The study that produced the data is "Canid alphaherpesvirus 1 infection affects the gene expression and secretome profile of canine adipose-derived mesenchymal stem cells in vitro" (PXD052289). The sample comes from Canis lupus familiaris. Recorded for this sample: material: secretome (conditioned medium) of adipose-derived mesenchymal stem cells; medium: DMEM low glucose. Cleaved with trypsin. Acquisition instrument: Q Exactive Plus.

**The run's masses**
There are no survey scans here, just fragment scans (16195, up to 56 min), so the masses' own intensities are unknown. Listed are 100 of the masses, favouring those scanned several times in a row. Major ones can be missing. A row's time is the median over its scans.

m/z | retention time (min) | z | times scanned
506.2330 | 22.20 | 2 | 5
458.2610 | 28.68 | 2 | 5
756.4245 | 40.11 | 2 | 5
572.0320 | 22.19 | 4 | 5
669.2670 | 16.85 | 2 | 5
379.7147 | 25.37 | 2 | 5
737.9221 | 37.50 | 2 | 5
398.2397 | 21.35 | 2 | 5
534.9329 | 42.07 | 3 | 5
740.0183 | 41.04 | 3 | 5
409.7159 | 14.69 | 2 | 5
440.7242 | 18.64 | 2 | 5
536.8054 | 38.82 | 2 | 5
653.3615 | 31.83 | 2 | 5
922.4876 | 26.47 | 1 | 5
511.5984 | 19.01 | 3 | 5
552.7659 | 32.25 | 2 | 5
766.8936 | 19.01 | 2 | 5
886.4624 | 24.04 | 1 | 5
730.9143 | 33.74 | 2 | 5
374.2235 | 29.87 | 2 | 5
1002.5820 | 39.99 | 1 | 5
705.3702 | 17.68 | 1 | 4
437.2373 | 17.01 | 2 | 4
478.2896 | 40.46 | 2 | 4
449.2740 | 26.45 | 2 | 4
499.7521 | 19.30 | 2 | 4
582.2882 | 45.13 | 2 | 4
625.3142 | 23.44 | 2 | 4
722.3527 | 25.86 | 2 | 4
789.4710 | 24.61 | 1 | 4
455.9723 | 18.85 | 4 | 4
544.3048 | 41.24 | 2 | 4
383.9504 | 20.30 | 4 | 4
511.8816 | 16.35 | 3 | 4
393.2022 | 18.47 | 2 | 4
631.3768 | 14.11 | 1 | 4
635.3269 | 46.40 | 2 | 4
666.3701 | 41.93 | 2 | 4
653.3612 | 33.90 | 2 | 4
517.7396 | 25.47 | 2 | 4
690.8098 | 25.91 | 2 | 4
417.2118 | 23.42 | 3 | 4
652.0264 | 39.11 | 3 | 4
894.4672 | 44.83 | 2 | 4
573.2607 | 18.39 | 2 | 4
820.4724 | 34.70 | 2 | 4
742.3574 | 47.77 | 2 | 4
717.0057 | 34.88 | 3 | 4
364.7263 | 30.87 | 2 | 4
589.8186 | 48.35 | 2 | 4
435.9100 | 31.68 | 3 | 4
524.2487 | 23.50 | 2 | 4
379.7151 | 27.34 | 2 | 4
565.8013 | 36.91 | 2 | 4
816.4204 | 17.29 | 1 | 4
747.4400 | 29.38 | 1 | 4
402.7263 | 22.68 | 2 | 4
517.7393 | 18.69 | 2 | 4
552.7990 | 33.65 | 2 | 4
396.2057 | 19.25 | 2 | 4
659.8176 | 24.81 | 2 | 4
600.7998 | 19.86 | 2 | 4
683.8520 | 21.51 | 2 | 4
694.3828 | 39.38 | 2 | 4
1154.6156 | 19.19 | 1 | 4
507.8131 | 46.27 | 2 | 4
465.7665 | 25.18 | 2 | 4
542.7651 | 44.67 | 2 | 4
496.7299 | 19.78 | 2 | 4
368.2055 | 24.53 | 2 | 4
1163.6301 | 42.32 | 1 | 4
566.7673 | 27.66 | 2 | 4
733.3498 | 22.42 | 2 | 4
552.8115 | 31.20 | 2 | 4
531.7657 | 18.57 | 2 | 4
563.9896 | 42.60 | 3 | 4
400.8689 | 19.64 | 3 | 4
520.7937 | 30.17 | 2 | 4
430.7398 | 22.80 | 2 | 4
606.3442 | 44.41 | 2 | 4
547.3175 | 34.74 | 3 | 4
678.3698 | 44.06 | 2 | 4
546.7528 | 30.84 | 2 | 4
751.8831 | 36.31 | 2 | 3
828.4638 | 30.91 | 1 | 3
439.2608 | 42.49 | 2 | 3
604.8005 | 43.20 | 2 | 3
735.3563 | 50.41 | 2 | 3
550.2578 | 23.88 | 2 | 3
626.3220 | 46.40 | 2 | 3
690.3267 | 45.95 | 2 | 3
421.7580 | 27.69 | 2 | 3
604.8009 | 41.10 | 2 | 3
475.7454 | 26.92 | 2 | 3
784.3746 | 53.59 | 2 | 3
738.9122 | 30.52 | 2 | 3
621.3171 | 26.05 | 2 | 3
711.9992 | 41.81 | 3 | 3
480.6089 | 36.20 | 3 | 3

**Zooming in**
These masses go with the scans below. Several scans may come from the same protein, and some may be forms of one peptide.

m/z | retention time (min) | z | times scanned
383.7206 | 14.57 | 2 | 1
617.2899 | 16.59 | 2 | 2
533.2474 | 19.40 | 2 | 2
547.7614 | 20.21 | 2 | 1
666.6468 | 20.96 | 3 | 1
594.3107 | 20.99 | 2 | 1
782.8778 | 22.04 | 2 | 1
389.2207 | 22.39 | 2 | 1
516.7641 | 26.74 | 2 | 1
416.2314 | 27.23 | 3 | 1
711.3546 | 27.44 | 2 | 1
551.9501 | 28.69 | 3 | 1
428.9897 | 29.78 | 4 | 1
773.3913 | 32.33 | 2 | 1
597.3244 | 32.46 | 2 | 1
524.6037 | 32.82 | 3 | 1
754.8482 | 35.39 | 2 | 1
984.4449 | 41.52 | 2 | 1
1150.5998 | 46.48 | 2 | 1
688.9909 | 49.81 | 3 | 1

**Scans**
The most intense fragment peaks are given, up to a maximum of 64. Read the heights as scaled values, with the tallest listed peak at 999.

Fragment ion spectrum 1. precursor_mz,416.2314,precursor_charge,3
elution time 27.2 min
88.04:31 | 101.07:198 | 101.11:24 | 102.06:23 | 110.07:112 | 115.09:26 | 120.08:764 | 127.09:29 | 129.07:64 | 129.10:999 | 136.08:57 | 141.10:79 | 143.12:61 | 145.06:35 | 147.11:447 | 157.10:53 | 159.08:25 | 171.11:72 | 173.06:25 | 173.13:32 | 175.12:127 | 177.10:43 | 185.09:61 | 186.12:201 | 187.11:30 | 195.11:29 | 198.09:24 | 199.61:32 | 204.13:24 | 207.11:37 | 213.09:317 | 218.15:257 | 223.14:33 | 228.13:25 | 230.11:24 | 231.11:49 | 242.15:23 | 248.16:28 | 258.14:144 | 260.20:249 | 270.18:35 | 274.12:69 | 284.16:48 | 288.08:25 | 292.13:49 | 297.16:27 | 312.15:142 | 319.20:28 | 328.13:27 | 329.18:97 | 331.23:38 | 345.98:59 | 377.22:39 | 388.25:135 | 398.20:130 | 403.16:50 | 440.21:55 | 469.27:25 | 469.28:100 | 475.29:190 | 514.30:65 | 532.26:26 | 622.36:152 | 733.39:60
Ranked matches:
* GKPDVQFSGLAK [confident, 99%]
From: Filamin A (FLNA, A0A8C0TBZ3)
Identified fragments: 88.04 D immonium | 101.07 Q immonium | 101.11 K immonium | 120.08 F immonium | 129.10 y1-H2O | 147.11 y1 | 186.12 b2 | 199.61 b4²⁺ | 218.15 y2 | 242.15 int GLA | 258.14 int SGL | 274.12 int FSG-H2O | 292.13 int FSG | 312.15 int PDV | 329.18 int SGLA | 331.23 y3 | 388.25 y4 | 398.20 b4 | 475.29 y5 | 622.36 y6 | 733.39 y7-NH3

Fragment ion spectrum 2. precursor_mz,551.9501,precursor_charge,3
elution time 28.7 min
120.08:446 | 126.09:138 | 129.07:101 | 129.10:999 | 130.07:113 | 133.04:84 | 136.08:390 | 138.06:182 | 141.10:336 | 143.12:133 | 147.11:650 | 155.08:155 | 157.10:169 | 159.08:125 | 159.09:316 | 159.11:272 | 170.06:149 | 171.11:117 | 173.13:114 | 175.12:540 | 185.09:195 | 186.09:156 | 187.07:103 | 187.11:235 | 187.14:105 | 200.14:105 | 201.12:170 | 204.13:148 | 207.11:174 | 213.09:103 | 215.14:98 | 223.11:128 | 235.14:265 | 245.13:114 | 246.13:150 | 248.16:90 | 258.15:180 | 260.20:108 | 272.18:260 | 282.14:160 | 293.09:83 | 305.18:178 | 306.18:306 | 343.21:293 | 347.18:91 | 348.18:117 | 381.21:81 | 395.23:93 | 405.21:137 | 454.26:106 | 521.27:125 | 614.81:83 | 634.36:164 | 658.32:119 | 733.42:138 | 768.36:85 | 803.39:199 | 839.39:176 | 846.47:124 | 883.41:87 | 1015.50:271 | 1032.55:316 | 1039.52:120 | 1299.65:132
Ranked matches:
* APSVANVGSHC[Carbamidomethyl]NLSLK [fairly confident, 90%]
From: Filamin A (FLNA, A0A8C0TBZ3)
Identified fragments: 129.10 y1-H2O | 133.04 C(cam) immonium | 141.10 a2 | 147.11 y1 | 260.20 y2 | 614.81 y11²⁺ | 1015.50 y9 | 1299.65 y12

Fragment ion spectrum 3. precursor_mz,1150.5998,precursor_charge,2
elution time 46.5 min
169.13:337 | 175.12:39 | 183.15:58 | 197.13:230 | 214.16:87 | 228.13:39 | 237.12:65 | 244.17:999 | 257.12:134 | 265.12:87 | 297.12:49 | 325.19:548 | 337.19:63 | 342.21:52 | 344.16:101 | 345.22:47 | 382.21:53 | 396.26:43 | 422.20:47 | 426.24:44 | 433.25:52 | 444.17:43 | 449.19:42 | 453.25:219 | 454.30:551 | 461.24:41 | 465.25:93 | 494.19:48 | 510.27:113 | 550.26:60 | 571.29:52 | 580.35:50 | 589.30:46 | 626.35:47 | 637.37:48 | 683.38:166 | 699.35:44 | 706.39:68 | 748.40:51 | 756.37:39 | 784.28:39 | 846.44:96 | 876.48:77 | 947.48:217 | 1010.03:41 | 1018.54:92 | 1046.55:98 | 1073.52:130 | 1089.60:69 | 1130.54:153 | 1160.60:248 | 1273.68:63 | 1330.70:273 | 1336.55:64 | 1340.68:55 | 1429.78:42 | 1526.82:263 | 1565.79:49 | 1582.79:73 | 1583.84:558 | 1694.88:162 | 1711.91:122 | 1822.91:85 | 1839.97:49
Ranked matches:
* YTPVQQGPVGINVTYGGDPIPK [confident, 99%]
From: Filamin A (FLNA, A0A8C0TBZ3)
Identified fragments: 169.13 int PV-CO | 197.13 int PV | 228.13 int VQ | 237.12 a2 | 244.17 y2 | 257.12 int QQ | 265.12 b2 | 325.19 int PVQ | 344.16 b3-H2O | 382.21 int QGPV | 426.24 int TPVQ | 433.25 a4 | 453.25 int PVQQ | 454.30 y4 | 461.24 b4 | 510.27 int PVQQG | 571.29 b5-H2O | 580.35 int PVGINV | 589.30 b5 | 626.35 y6 | 683.38 y7 | 699.35 b6-H2O | 706.39 y14-H2O²⁺ | 756.37 b7-H2O | 846.44 y8 | 947.48 y9 | 1010.03 y20-NH3²⁺ | 1018.54 y20²⁺ | 1046.55 y10 | 1160.60 y11 | 1273.68 y12 | 1330.70 y13 | 1429.78 y14 | 1526.82 y15 | 1583.84 y16 | 1694.88 y17-NH3 | 1711.91 y17 | 1839.97 y18

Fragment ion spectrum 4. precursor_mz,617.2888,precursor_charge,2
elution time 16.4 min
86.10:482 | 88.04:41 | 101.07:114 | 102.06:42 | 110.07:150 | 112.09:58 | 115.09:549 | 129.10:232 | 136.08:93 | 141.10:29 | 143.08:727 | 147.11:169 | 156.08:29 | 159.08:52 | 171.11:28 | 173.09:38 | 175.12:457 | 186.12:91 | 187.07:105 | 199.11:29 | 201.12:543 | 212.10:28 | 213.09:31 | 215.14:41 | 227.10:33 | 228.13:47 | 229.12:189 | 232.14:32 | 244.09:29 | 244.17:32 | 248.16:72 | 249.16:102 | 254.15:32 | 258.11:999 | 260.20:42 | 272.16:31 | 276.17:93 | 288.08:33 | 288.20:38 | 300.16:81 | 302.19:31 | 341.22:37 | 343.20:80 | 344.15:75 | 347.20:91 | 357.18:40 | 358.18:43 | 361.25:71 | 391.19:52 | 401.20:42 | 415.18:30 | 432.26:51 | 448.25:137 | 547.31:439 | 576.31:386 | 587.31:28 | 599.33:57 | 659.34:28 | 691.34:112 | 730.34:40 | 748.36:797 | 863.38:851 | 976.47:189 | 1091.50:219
Ranked matches:
* AADLDGDQTATR [confident, 99%]
From: Reticulocalbin-3 (A0A8C0TBU2)
Identified fragments: 86.10 L/I immonium | 88.04 D immonium | 101.07 Q immonium | 112.09 R-NH3 immonium | 115.09 a2 | 143.08 b2 | 159.08 int AD-CO | 173.09 int TA | 175.12 y1 | 187.07 int AD | 201.12 int DL-CO | 229.12 int DL | 244.09 int DQ | 258.11 b3 | 276.17 y2 | 288.08 int DGD | 300.16 int ADL | 344.15 int DLD | 347.20 y3 | 415.18 int ADLD | 448.25 y4 | 576.31 y5 | 691.34 y6 | 748.36 y7 | 863.38 y8 | 976.47 y9 | 1091.50 y10

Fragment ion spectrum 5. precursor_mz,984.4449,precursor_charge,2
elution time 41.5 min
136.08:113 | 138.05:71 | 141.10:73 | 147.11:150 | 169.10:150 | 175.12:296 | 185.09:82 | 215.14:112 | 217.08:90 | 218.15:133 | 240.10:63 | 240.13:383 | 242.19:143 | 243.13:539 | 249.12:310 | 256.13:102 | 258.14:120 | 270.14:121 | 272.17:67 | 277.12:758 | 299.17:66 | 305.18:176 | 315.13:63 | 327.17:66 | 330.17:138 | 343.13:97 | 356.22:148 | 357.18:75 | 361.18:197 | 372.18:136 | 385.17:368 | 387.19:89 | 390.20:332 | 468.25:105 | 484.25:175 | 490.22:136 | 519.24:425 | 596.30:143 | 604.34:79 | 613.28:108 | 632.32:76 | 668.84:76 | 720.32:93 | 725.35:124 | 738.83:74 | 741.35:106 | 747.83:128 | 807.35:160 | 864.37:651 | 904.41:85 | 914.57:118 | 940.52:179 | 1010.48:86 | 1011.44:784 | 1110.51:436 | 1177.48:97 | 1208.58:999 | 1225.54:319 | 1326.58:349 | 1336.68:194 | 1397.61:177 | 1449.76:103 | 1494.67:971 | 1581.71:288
Ranked matches:
* GSLESPATDVFGSTEEGER [confident, 99%]
From: 26S proteasome non-ATPase regulatory subunit 12 (PSMD12, A0A8C0T990)
Identified fragments: 141.10 int PA-CO | 169.10 int PA | 175.12 y1 | 185.09 int SP | 215.14 int LE-CO | 217.08 int ES | 240.13 b3-H2O | 243.13 int LE | 256.13 int SPA | 258.14 b3 | 270.14 int PAT | 330.17 int SLE | 357.18 int SPAT | 361.18 y3 | 385.17 int ESPA | 387.19 b4 | 490.22 y4 | 720.32 y6 | 725.35 b8-H2O | 738.83 y14-H2O²⁺ | 747.83 y14²⁺ | 807.35 y7 | 864.37 y8 | 1011.44 y9 | 1110.51 y10 | 1225.54 y11 | 1326.58 y12 | 1397.61 y13 | 1494.67 y14 | 1581.71 y15

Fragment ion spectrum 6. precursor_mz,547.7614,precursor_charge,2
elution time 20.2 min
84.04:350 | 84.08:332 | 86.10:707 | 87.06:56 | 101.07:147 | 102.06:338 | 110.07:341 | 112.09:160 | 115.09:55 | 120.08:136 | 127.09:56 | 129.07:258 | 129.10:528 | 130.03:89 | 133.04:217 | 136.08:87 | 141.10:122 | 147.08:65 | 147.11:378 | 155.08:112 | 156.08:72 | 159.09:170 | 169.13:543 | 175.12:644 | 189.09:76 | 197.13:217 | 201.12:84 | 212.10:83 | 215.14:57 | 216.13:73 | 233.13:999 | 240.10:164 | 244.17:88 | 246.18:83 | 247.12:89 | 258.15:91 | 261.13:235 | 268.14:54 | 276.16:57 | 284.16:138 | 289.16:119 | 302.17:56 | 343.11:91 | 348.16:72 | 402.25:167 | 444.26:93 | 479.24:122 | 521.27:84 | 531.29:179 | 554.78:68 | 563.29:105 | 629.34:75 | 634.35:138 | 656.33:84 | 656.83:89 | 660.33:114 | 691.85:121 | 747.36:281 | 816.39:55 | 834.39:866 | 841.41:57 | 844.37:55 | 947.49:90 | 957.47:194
Ranked matches:
* M[Oxidation]LSSEELNR [confident, 99%]
From: Eukaryotic translation initiation factor 4 gamma 1 (EIF4G1, A0A8C0TV87)
Identified fragments: 84.04 E-H2O immonium | 86.10 L/I immonium | 87.06 N immonium | 102.06 E immonium | 112.09 R-NH3 immonium | 175.12 y1 | 197.13 b2-CH4SO | 233.13 a2 | 261.13 b2 | 284.16 b3-CH4SO | 289.16 y2 | 348.16 b3 | 402.25 y3 | 531.29 y4 | 660.33 y5 | 747.36 y6 | 816.39 y7-H2O | 834.39 y7 | 947.49 y8

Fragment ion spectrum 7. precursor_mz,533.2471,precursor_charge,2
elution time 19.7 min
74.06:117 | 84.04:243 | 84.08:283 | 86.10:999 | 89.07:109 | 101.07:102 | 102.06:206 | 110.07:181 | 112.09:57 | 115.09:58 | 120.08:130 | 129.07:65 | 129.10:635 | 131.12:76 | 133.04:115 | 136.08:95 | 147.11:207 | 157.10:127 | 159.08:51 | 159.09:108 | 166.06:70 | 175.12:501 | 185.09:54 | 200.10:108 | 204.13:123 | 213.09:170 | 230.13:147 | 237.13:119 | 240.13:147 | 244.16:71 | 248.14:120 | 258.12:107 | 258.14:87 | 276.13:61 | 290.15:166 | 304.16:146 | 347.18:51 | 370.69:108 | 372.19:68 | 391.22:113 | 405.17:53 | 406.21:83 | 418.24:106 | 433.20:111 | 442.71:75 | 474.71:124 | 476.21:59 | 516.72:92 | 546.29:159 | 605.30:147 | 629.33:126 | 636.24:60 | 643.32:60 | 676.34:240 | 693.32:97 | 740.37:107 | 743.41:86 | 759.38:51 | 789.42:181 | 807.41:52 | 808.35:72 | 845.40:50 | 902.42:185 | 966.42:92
Ranked matches:
* VGTDM[Oxidation]LEER [confident, 99%]
From: Elongation factor 1-beta (EEF1B2, A0A8P0TTN3)
Identified fragments: 74.06 T immonium | 84.04 E-H2O immonium | 86.10 L/I immonium | 102.06 E immonium | 112.09 R-NH3 immonium | 129.10 a2 | 157.10 b2 | 175.12 y1 | 240.13 b3-H2O | 258.14 b3 | 304.16 y2 | 433.20 y3 | 474.71 y8-H2O²⁺ | 546.29 y4 | 629.33 y5-CH4SO | 693.32 y5 | 808.35 y6 | 845.40 y7-CH4SO | 902.42 y8-CH4SO | 966.42 y8

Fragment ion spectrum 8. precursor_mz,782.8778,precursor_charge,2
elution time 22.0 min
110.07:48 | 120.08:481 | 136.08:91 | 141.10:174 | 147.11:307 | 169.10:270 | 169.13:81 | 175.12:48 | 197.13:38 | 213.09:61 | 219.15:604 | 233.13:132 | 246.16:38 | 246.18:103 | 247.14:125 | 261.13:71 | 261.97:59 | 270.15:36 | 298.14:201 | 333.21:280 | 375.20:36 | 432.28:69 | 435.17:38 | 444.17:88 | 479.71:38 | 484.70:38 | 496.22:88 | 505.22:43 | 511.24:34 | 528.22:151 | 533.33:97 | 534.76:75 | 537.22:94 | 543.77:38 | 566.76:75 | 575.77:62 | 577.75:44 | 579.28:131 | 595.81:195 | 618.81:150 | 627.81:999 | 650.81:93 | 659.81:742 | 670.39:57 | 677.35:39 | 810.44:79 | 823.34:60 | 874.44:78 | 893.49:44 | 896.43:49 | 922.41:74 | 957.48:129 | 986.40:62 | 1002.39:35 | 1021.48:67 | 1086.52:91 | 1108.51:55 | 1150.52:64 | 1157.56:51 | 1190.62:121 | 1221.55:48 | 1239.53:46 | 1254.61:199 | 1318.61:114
Ranked matches:
* FVPAEM[Oxidation]GM[Oxidation]HTVSVK [confident, 99%]
From: Filamin A (FLNA, A0A8C0TBZ3)
Identified fragments: 110.07 H immonium | 120.08 F immonium | 141.10 int PA-CO | 147.11 y1 | 169.10 int PA | 169.13 int VP-CO | 197.13 int VP | 219.15 a2 | 246.18 y2 | 247.14 b2 | 298.14 int PAE | 333.21 y3 | 432.28 y4 | 511.24 y9²⁺ | 533.33 y5 | 543.77 y10-CH4SO²⁺ | 566.76 y10-H2O²⁺ | 575.77 y10²⁺ | 627.81 y12-CH4SO²⁺ | 650.81 y12-H2O²⁺ | 659.81 y12²⁺ | 670.39 y6 | 810.44 y8-CH4SO | 874.44 y8 | 957.48 y9-CH4SO | 1021.48 y9 | 1086.52 y10-CH4SO | 1150.52 y10 | 1157.56 y11-CH4SO | 1254.61 y12-CH4SO | 1318.61 y12

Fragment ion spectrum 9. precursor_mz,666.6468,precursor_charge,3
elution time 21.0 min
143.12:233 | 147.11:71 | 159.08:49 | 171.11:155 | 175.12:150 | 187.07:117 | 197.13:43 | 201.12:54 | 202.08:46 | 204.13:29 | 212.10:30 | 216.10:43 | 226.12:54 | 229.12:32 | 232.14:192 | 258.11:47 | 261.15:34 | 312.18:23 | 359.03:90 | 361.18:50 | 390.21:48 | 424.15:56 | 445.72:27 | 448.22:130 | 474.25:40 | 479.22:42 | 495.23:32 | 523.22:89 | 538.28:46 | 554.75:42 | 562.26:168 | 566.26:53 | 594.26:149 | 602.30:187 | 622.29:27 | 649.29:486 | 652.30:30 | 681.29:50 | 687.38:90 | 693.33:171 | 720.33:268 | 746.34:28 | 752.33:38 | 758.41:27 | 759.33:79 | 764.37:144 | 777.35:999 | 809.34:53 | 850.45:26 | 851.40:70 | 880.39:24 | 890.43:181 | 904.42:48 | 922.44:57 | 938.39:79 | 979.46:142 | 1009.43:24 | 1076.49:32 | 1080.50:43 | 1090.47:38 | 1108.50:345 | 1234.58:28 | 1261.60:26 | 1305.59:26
Ranked matches:
* AVGNDHVASAGELGASNSEGR [confident, 99%]
From: LRR binding FLII interacting protein 1 (A0A8C0T3K9)
Identified fragments: 143.12 a2 | 159.08 int AS | 171.11 b2 | 175.12 y1 | 187.07 int GE | 202.08 int SN | 216.10 y4-NH3²⁺ | 232.14 y2 | 258.11 int AGE | 361.18 y3 | 445.72 y9²⁺ | 448.22 y4 | 554.75 b12²⁺ | 562.26 y5 | 594.26 b6 | 649.29 y6 | 693.33 b7 | 720.33 y7 | 759.33 y8-H2O | 764.37 b8 | 777.35 y8 | 851.40 b9 | 890.43 y9 | 904.42 b10-H2O | 922.44 b10 | 979.46 b11 | 1076.49 y11 | 1080.50 a12 | 1108.50 b12 | 1234.58 y13 | 1305.59 y14

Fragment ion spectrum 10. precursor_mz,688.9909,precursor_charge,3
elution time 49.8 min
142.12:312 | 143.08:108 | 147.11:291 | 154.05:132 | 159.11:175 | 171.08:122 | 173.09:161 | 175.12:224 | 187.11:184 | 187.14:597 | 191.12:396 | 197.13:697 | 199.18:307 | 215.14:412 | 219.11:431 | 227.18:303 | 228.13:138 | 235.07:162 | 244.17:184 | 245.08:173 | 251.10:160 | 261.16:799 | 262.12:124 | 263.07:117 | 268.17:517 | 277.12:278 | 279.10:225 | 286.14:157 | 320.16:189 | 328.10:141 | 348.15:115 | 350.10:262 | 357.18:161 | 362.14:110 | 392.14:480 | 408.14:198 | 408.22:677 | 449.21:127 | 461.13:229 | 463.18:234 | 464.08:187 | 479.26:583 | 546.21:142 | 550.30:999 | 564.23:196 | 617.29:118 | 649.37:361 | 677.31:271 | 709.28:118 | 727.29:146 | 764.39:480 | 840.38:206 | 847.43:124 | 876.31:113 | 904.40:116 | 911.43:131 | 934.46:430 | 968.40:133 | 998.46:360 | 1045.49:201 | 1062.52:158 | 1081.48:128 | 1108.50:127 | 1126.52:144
Ranked matches:
* ITAFEDYVQSM[Oxidation]DVAAFNK [confident, 99%]
From: Elongation factor 1-beta (EEF1B2, A0A8P0TTN3)
Identified fragments: 143.08 int AA | 147.11 y1 | 173.09 int TA | 187.14 a2 | 191.12 int AF-CO | 197.13 b2-H2O | 215.14 b2 | 219.11 int AF | 228.13 int VQ | 235.07 int SM[Oxidation] | 245.08 int ED | 251.10 int DY-CO | 261.16 y2 | 262.12 int FN | 263.07 int M[Oxidation]D | 268.17 b3-H2O | 277.12 int FE | 279.10 int DY | 286.14 int DVA | 320.16 int TAF | 348.15 int AFE | 350.10 int SM[Oxidation]D | 357.18 int DVAA | 362.14 int M[Oxidation]DV | 392.14 int FED | 408.14 int EDY | 408.22 y3 | 463.18 int AFED | 479.26 y4 | 550.30 y5 | 649.37 y6 | 677.31 b6 | 764.39 y7 | 840.38 b7 | 847.43 y8-CH4SO | 911.43 y8 | 934.46 y9-CH4SO | 998.46 y9 | 1062.52 y10-CH4SO | 1108.50 y10-H2O | 1126.52 y10

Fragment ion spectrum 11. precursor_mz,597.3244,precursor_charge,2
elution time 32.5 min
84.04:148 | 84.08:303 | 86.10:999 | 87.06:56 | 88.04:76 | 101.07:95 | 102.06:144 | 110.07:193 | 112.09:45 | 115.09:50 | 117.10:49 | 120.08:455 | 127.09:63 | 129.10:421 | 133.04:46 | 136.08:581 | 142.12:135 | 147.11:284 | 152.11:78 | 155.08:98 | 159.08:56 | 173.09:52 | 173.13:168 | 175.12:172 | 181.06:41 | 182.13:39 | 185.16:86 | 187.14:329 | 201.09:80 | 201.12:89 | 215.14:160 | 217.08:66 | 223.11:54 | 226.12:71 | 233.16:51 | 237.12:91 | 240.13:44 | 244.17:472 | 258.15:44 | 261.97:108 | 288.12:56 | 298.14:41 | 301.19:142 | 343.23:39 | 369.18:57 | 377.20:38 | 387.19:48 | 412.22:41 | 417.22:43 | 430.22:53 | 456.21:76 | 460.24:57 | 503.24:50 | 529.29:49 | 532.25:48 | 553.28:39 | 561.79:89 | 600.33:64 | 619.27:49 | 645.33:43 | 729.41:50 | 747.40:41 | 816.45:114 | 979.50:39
Ranked matches:
* LTYSAEVSVPK [confident, 99%]
From: Leukotriene A(4) hydrolase (LTA4H, A0A8C0P7C5)
Identified fragments: 84.04 E-H2O immonium | 84.08 K-NH3 immonium | 86.10 L/I immonium | 102.06 E immonium | 129.10 y1-H2O | 136.08 Y immonium | 147.11 y1 | 187.14 a2 | 215.14 b2 | 244.17 y2 | 288.12 int SAE | 343.23 y3 | 387.19 int SAEV | 729.41 y7 | 816.45 y8 | 979.50 y9

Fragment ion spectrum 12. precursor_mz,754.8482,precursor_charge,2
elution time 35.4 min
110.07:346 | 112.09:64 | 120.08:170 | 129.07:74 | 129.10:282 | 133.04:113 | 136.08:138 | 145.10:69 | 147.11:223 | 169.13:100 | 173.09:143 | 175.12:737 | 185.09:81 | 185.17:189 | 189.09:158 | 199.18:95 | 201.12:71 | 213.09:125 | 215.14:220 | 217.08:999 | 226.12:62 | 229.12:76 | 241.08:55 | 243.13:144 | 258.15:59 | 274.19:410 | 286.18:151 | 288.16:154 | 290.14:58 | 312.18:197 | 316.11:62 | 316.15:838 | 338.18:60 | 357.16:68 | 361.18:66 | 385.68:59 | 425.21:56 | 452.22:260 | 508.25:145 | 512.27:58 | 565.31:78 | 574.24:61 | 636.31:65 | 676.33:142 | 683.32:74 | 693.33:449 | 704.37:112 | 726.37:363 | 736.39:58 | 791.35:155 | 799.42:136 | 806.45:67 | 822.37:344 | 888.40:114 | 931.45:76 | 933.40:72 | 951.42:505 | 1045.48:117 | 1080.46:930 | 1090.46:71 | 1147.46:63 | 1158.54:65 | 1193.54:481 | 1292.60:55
Ranked matches:
* TDVIEEEGQFADR [confident, 99%]
From: A kinase-anchoring proteins AKAP-5 and AKAP-12 calmodulin (CaM)-binding domain-containing protein (A0A8C0MW20)
Identified fragments: 112.09 R-NH3 immonium | 120.08 F immonium | 175.12 y1 | 189.09 a2 | 215.14 int IE-CO | 217.08 b2 | 243.13 int IE | 288.16 a3 | 290.14 y2 | 316.11 int EEG | 316.15 b3 | 361.18 y3 | 508.25 y4 | 636.31 y5 | 693.33 y6 | 822.37 y7 | 933.40 y8-H2O | 951.42 y8 | 1080.46 y9 | 1193.54 y10 | 1292.60 y11

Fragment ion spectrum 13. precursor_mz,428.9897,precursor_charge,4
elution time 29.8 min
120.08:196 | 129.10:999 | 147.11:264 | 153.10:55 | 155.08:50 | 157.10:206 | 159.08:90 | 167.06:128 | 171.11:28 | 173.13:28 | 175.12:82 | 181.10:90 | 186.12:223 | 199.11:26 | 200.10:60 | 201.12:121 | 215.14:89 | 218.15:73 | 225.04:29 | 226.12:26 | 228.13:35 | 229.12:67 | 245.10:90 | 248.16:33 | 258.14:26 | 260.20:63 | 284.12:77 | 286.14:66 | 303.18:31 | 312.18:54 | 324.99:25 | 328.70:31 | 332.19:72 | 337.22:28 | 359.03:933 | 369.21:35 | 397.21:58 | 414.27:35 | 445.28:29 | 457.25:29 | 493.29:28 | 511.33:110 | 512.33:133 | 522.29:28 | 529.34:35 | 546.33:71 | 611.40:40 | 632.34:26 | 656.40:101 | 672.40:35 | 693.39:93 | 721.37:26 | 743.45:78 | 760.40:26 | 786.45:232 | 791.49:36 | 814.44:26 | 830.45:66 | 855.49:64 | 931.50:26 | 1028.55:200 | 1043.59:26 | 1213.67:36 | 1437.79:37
Ranked matches:
* TGVELGKPTHFTINAK [confident, 99%]
From: Filamin A (FLNA, A0A8C0TBZ3)
Identified fragments: 120.08 F immonium | 129.10 y1-H2O | 147.11 y1 | 159.08 b2 | 201.12 y2-NH3 | 218.15 y2 | 258.14 b3 | 286.14 int GVE | 332.19 y3 | 445.28 y4 | 457.25 y8-H2O²⁺ | 546.33 y5 | 693.39 y6 | 830.45 y7 | 931.50 y8 | 1028.55 y9 | 1213.67 y11 | 1437.79 y13-H2O

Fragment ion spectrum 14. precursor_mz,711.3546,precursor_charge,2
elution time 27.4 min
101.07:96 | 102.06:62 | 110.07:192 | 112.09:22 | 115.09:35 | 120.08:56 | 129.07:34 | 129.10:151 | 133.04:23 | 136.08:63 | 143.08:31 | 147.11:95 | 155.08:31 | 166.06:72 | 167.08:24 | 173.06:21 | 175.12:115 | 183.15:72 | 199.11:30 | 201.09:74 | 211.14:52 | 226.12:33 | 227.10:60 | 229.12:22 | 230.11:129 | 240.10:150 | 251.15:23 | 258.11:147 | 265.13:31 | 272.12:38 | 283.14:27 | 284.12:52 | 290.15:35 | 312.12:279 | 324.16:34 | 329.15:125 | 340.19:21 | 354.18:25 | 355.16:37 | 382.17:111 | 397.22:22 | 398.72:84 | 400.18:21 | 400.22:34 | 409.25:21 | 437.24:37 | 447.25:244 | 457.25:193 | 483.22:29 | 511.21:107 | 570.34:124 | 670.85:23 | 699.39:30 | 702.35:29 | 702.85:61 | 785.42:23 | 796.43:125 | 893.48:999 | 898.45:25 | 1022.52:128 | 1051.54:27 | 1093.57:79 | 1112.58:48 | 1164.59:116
Ranked matches:
* QEAAEPPELPGQR [confident, 99%]
From: LRR binding FLII interacting protein 1 (A0A8C0T3K9)
Identified fragments: 101.07 a1 | 102.06 E immonium | 112.09 R-NH3 immonium | 115.09 int AA-CO | 143.08 int AA | 155.08 int PG | 175.12 y1 | 183.15 int LP-CO | 199.11 int EP-CO | 201.09 int EA | 211.14 int LP | 227.10 int EP | 230.11 a2 | 240.10 b2-H2O | 258.11 b2 | 272.12 int EAA | 283.14 int PGQ | 312.12 b3-NH3 | 324.16 int EPP | 329.15 b3 | 340.19 int PEL | 382.17 b4-H2O | 398.72 y7²⁺ | 400.18 b4 | 437.24 int PPEL | 447.25 y8²⁺ | 457.25 y4 | 511.21 b5-H2O | 570.34 y5 | 699.39 y6 | 702.35 prec-H2O²⁺ | 796.43 y7 | 893.48 y8 | 1022.52 y9 | 1093.57 y10 | 1164.59 y11

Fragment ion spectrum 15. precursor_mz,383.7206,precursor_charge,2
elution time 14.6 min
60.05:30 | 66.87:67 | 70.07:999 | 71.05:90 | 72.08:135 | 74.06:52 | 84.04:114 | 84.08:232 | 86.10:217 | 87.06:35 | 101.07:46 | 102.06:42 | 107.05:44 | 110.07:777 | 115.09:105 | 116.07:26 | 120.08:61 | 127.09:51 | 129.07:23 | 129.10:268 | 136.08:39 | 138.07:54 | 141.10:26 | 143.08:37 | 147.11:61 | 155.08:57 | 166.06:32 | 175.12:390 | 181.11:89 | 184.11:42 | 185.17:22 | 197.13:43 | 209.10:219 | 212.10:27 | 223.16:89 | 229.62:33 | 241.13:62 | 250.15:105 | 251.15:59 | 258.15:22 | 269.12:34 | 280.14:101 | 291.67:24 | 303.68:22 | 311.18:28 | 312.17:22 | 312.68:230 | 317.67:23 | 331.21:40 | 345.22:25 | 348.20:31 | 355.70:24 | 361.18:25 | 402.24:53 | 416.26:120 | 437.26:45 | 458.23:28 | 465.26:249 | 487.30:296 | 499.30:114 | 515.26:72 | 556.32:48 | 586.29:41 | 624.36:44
Ranked matches:
* AAHAAGIR [confident, 98%]
From: Uridine phosphorylase 1 (UPP1, A0A8C0N440)
Identified fragments: 86.10 L/I immonium | 110.07 H immonium | 115.09 a2 | 143.08 b2 | 175.12 y1 | 280.14 b3 | 312.68 y6²⁺ | 345.22 y3 | 348.20 y7²⁺ | 416.26 y4 | 487.30 y5 | 624.36 y6

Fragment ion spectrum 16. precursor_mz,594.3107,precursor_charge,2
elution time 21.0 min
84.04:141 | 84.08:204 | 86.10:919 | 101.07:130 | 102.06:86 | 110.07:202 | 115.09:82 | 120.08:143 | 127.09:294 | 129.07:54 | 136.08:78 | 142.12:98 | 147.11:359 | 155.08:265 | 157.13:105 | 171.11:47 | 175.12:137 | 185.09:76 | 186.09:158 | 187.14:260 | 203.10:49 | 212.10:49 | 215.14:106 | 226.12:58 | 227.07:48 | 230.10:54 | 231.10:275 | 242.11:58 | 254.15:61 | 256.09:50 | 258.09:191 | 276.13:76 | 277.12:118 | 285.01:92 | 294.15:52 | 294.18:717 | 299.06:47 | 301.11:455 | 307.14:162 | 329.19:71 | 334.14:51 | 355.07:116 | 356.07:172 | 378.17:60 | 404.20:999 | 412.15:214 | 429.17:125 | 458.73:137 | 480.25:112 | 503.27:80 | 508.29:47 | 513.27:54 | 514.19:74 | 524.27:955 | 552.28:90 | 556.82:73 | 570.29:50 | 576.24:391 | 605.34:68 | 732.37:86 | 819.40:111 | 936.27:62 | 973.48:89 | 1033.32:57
Ranked matches:
* ITGPSGTAVPC[Carbamidomethyl]K [confident, 99%]
From: Filamin A (FLNA, A0A8C0TBZ3)
Identified fragments: 84.08 K-NH3 immonium | 86.10 L/I immonium | 147.11 y1 | 187.14 a2 | 215.14 b2 | 242.11 int GPS | 254.15 b3-H2O | 307.14 y2 | 404.20 y3 | 458.73 y9²⁺ | 503.27 y4 | 513.27 b6 | 732.37 y7 | 819.40 y8 | 973.48 y10

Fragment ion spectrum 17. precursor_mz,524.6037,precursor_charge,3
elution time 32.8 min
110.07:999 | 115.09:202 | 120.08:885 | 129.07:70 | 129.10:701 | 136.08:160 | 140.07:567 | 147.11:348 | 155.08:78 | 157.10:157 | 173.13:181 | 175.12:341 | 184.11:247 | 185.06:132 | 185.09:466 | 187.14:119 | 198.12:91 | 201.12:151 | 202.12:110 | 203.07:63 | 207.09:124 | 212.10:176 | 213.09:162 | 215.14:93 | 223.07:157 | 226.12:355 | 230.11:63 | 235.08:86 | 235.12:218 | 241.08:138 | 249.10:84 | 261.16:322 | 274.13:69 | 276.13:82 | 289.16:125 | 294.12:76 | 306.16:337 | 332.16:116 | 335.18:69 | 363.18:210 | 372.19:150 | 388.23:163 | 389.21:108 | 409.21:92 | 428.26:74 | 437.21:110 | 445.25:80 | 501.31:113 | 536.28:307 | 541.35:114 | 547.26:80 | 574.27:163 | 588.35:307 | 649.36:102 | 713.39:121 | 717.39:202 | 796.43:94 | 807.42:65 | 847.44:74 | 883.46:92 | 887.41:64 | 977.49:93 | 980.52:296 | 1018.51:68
Ranked matches:
* QTPQHPSFLFQNK [confident, 99%]
From: Galectin-3-binding protein (CANT1, A0A8C0RWJ2)
Identified fragments: 110.07 H immonium | 120.08 F immonium | 129.10 y1-H2O | 147.11 y1 | 202.12 a2 | 212.10 b2-H2O | 213.09 b2-NH3 | 230.11 b2 | 261.16 y2 | 332.16 int PSF | 363.18 int PQH | 372.19 y3-NH3 | 389.21 y3 | 437.21 b4-H2O | 536.28 y4 | 547.26 int PQHPS | 574.27 b5-H2O | 649.36 y5 | 796.43 y6 | 883.46 y7 | 980.52 y8 | 1018.51 b9-H2O

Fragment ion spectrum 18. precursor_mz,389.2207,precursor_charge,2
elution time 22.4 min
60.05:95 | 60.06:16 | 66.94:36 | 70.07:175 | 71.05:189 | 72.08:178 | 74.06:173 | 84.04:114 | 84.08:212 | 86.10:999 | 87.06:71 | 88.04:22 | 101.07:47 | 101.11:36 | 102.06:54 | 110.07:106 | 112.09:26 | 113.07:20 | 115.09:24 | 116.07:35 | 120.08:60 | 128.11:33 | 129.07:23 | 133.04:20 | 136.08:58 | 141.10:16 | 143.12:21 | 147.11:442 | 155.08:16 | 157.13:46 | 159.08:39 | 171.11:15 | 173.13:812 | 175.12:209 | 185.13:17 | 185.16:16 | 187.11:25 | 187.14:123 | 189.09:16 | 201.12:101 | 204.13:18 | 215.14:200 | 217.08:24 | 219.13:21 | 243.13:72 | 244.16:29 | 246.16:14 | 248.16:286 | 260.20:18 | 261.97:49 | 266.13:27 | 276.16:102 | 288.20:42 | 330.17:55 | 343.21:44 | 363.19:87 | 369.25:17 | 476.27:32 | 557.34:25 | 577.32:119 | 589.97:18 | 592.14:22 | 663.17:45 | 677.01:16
Ranked matches:
* SLTLDTK [fairly confident, 95%]
From: Leukotriene A(4) hydrolase (LTA4H, A0A8C0P7C5)
Identified fragments: 60.05 a1 | 74.06 T immonium | 84.08 K-NH3 immonium | 86.10 L/I immonium | 88.04 D immonium | 101.11 K immonium | 147.11 y1 | 173.13 a2 | 187.14 int LT-CO | 189.09 int DT-CO | 201.12 b2 | 215.14 int LT | 217.08 int DT | 248.16 y2 | 330.17 int TLD | 363.19 y3 | 476.27 y4 | 577.32 y5

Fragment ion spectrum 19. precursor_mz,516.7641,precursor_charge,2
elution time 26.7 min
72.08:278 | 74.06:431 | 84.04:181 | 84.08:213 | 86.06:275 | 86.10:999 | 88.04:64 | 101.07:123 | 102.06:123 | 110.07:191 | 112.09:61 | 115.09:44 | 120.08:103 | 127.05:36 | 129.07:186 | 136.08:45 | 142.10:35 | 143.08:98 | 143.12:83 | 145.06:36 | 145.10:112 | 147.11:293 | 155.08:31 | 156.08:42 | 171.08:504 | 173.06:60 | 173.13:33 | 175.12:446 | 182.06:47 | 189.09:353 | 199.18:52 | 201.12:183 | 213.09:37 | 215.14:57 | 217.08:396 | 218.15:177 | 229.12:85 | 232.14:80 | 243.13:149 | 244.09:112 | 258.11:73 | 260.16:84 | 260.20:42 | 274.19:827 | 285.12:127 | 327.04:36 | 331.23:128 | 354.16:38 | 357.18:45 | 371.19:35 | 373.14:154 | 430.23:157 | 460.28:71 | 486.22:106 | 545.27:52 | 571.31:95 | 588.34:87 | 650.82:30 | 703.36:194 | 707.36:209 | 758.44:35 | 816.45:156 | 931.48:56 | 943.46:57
Ranked matches:
* TDLDQELAK [confident, 99%]
From: Uridine phosphorylase 1 (UPP1, A0A8C0N440)
Identified fragments: 74.06 a1 | 84.04 E-H2O immonium | 84.08 K-NH3 immonium | 86.10 L/I immonium | 88.04 D immonium | 101.07 Q immonium | 102.06 E immonium | 147.11 y1 | 189.09 a2 | 201.12 y2-NH3 | 217.08 b2 | 218.15 y2 | 331.23 y3 | 357.18 int LDQ | 371.19 int QEL | 373.14 int DQE | 460.28 y4 | 486.22 int LDQE | 571.31 y5-NH3 | 588.34 y5 | 703.36 y6 | 816.45 y7 | 931.48 y8

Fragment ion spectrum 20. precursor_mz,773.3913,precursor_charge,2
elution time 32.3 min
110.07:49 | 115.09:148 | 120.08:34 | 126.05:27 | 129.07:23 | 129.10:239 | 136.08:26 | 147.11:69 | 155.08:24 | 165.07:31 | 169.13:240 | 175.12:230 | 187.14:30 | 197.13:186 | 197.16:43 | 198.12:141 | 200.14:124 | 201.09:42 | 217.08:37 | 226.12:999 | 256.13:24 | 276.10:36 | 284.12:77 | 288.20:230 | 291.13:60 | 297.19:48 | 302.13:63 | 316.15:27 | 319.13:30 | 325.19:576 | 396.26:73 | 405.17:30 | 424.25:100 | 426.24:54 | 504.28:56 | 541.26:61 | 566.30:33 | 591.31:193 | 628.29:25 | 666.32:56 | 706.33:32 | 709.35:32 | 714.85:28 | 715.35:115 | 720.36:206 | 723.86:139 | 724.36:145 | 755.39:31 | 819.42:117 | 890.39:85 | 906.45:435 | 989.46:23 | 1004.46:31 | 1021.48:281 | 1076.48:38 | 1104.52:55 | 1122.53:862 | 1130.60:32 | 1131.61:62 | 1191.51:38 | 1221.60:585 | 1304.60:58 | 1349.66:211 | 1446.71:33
Ranked matches:
* VPQVTDSVESSELR [confident, 99%]
From: A kinase-anchoring proteins AKAP-5 and AKAP-12 calmodulin (CaM)-binding domain-containing protein (A0A8C0MW20)
Identified fragments: 169.13 a2 | 175.12 y1 | 197.13 b2 | 198.12 int PQ-CO | 217.08 int TD | 226.12 int PQ | 284.12 int DSV-H2O | 288.20 y2 | 297.19 a3 | 302.13 int DSV | 316.15 int VTD | 325.19 b3 | 396.26 a4 | 424.25 b4 | 426.24 int PQVT | 504.28 y4 | 541.26 int PQVTD | 591.31 y5 | 666.32 y12-H2O²⁺ | 709.35 b7-H2O | 714.85 y13-H2O²⁺ | 715.35 y13-NH3²⁺ | 720.36 y6 | 723.86 y13²⁺ | 724.36 y13²⁺+i | 819.42 y7 | 906.45 y8 | 1004.46 y9-NH3 | 1021.48 y9 | 1104.52 y10-H2O | 1122.53 y10 | 1221.60 y11 | 1349.66 y12 | 1446.71 y13

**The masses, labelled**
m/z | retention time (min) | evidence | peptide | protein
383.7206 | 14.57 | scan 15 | AAHAAGIR | UPP1
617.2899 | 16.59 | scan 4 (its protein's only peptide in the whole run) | AADLDGDQTATR | Reticulocalbin-3 (A0A8C0TBU2) (rests on one peptide)
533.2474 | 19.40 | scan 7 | VGTDM[Oxidation]LEER | EEF1B2
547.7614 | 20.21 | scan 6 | M[Oxidation]LSSEELNR | EIF4G1
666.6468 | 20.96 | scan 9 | AVGNDHVASAGELGASNSEGR | LRR binding FLII interacting protein 1 (A0A8C0T3K9)
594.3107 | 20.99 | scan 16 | ITGPSGTAVPC[Carbamidomethyl]K | FLNA
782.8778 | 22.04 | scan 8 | FVPAEM[Oxidation]GM[Oxidation]HTVSVK | FLNA
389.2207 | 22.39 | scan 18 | SLTLDTK | LTA4H
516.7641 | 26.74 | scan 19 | TDLDQELAK | UPP1
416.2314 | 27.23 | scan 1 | GKPDVQFSGLAK | FLNA
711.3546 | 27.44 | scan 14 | QEAAEPPELPGQR | LRR binding FLII interacting protein 1 (A0A8C0T3K9)
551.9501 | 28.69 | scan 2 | APSVANVGSHC[Carbamidomethyl]NLSLK | FLNA
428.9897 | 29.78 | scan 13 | TGVELGKPTHFTINAK | FLNA
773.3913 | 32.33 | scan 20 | VPQVTDSVESSELR | A kinase-anchoring proteins AKAP-5 and AKAP-12 calmodulin (CaM)-binding domain-containing protein (A0A8C0MW20)
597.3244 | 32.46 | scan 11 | LTYSAEVSVPK | LTA4H
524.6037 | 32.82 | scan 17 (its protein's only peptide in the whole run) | QTPQHPSFLFQNK | CANT1 (rests on one peptide)
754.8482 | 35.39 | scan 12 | TDVIEEEGQFADR | A kinase-anchoring proteins AKAP-5 and AKAP-12 calmodulin (CaM)-binding domain-containing protein (A0A8C0MW20)
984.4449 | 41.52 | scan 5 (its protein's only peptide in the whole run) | GSLESPATDVFGSTEEGER | PSMD12 (rests on one peptide)
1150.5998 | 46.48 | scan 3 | YTPVQQGPVGINVTYGGDPIPK | FLNA
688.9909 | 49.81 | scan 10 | ITAFEDYVQSM[Oxidation]DVAAFNK | EEF1B2

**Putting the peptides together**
- Scans 1, 2, 3, 8, 13 and 16: 6 peptides of Filamin A (FLNA, A0A8C0TBZ3). These scans cover residues 885-900, 905-916, 937-958, 1008-1019, 2150-2165 and 2202-2215 of its 2646 residues.
- Scans 7 and 10: 2 peptides of Elongation factor 1-beta (EEF1B2, A0A8P0TTN3). These scans cover residues 228-254 of its 255 residues.
- Scans 9 and 14: 2 peptides of LRR binding FLII interacting protein 1 (A0A8C0T3K9). These scans cover residues 721-733 and 1006-1026 of its 1045 residues.
- Scans 11 and 18: 2 peptides of Leukotriene A(4) hydrolase (LTA4H, A0A8C0P7C5). These scans cover residues 142-148 and 245-255 of its 701 residues.
- Scans 12 and 20: 2 peptides of A kinase-anchoring proteins AKAP-5 and AKAP-12 calmodulin (CaM)-binding domain-containing protein (A0A8C0MW20). These scans cover residues 1098-1111 and 1235-1247 of its 1760 residues.
- Scans 15 and 19: 2 peptides of Uridine phosphorylase 1 (UPP1, A0A8C0N440). These scans cover residues 180-188 and 238-245 of its 311 residues.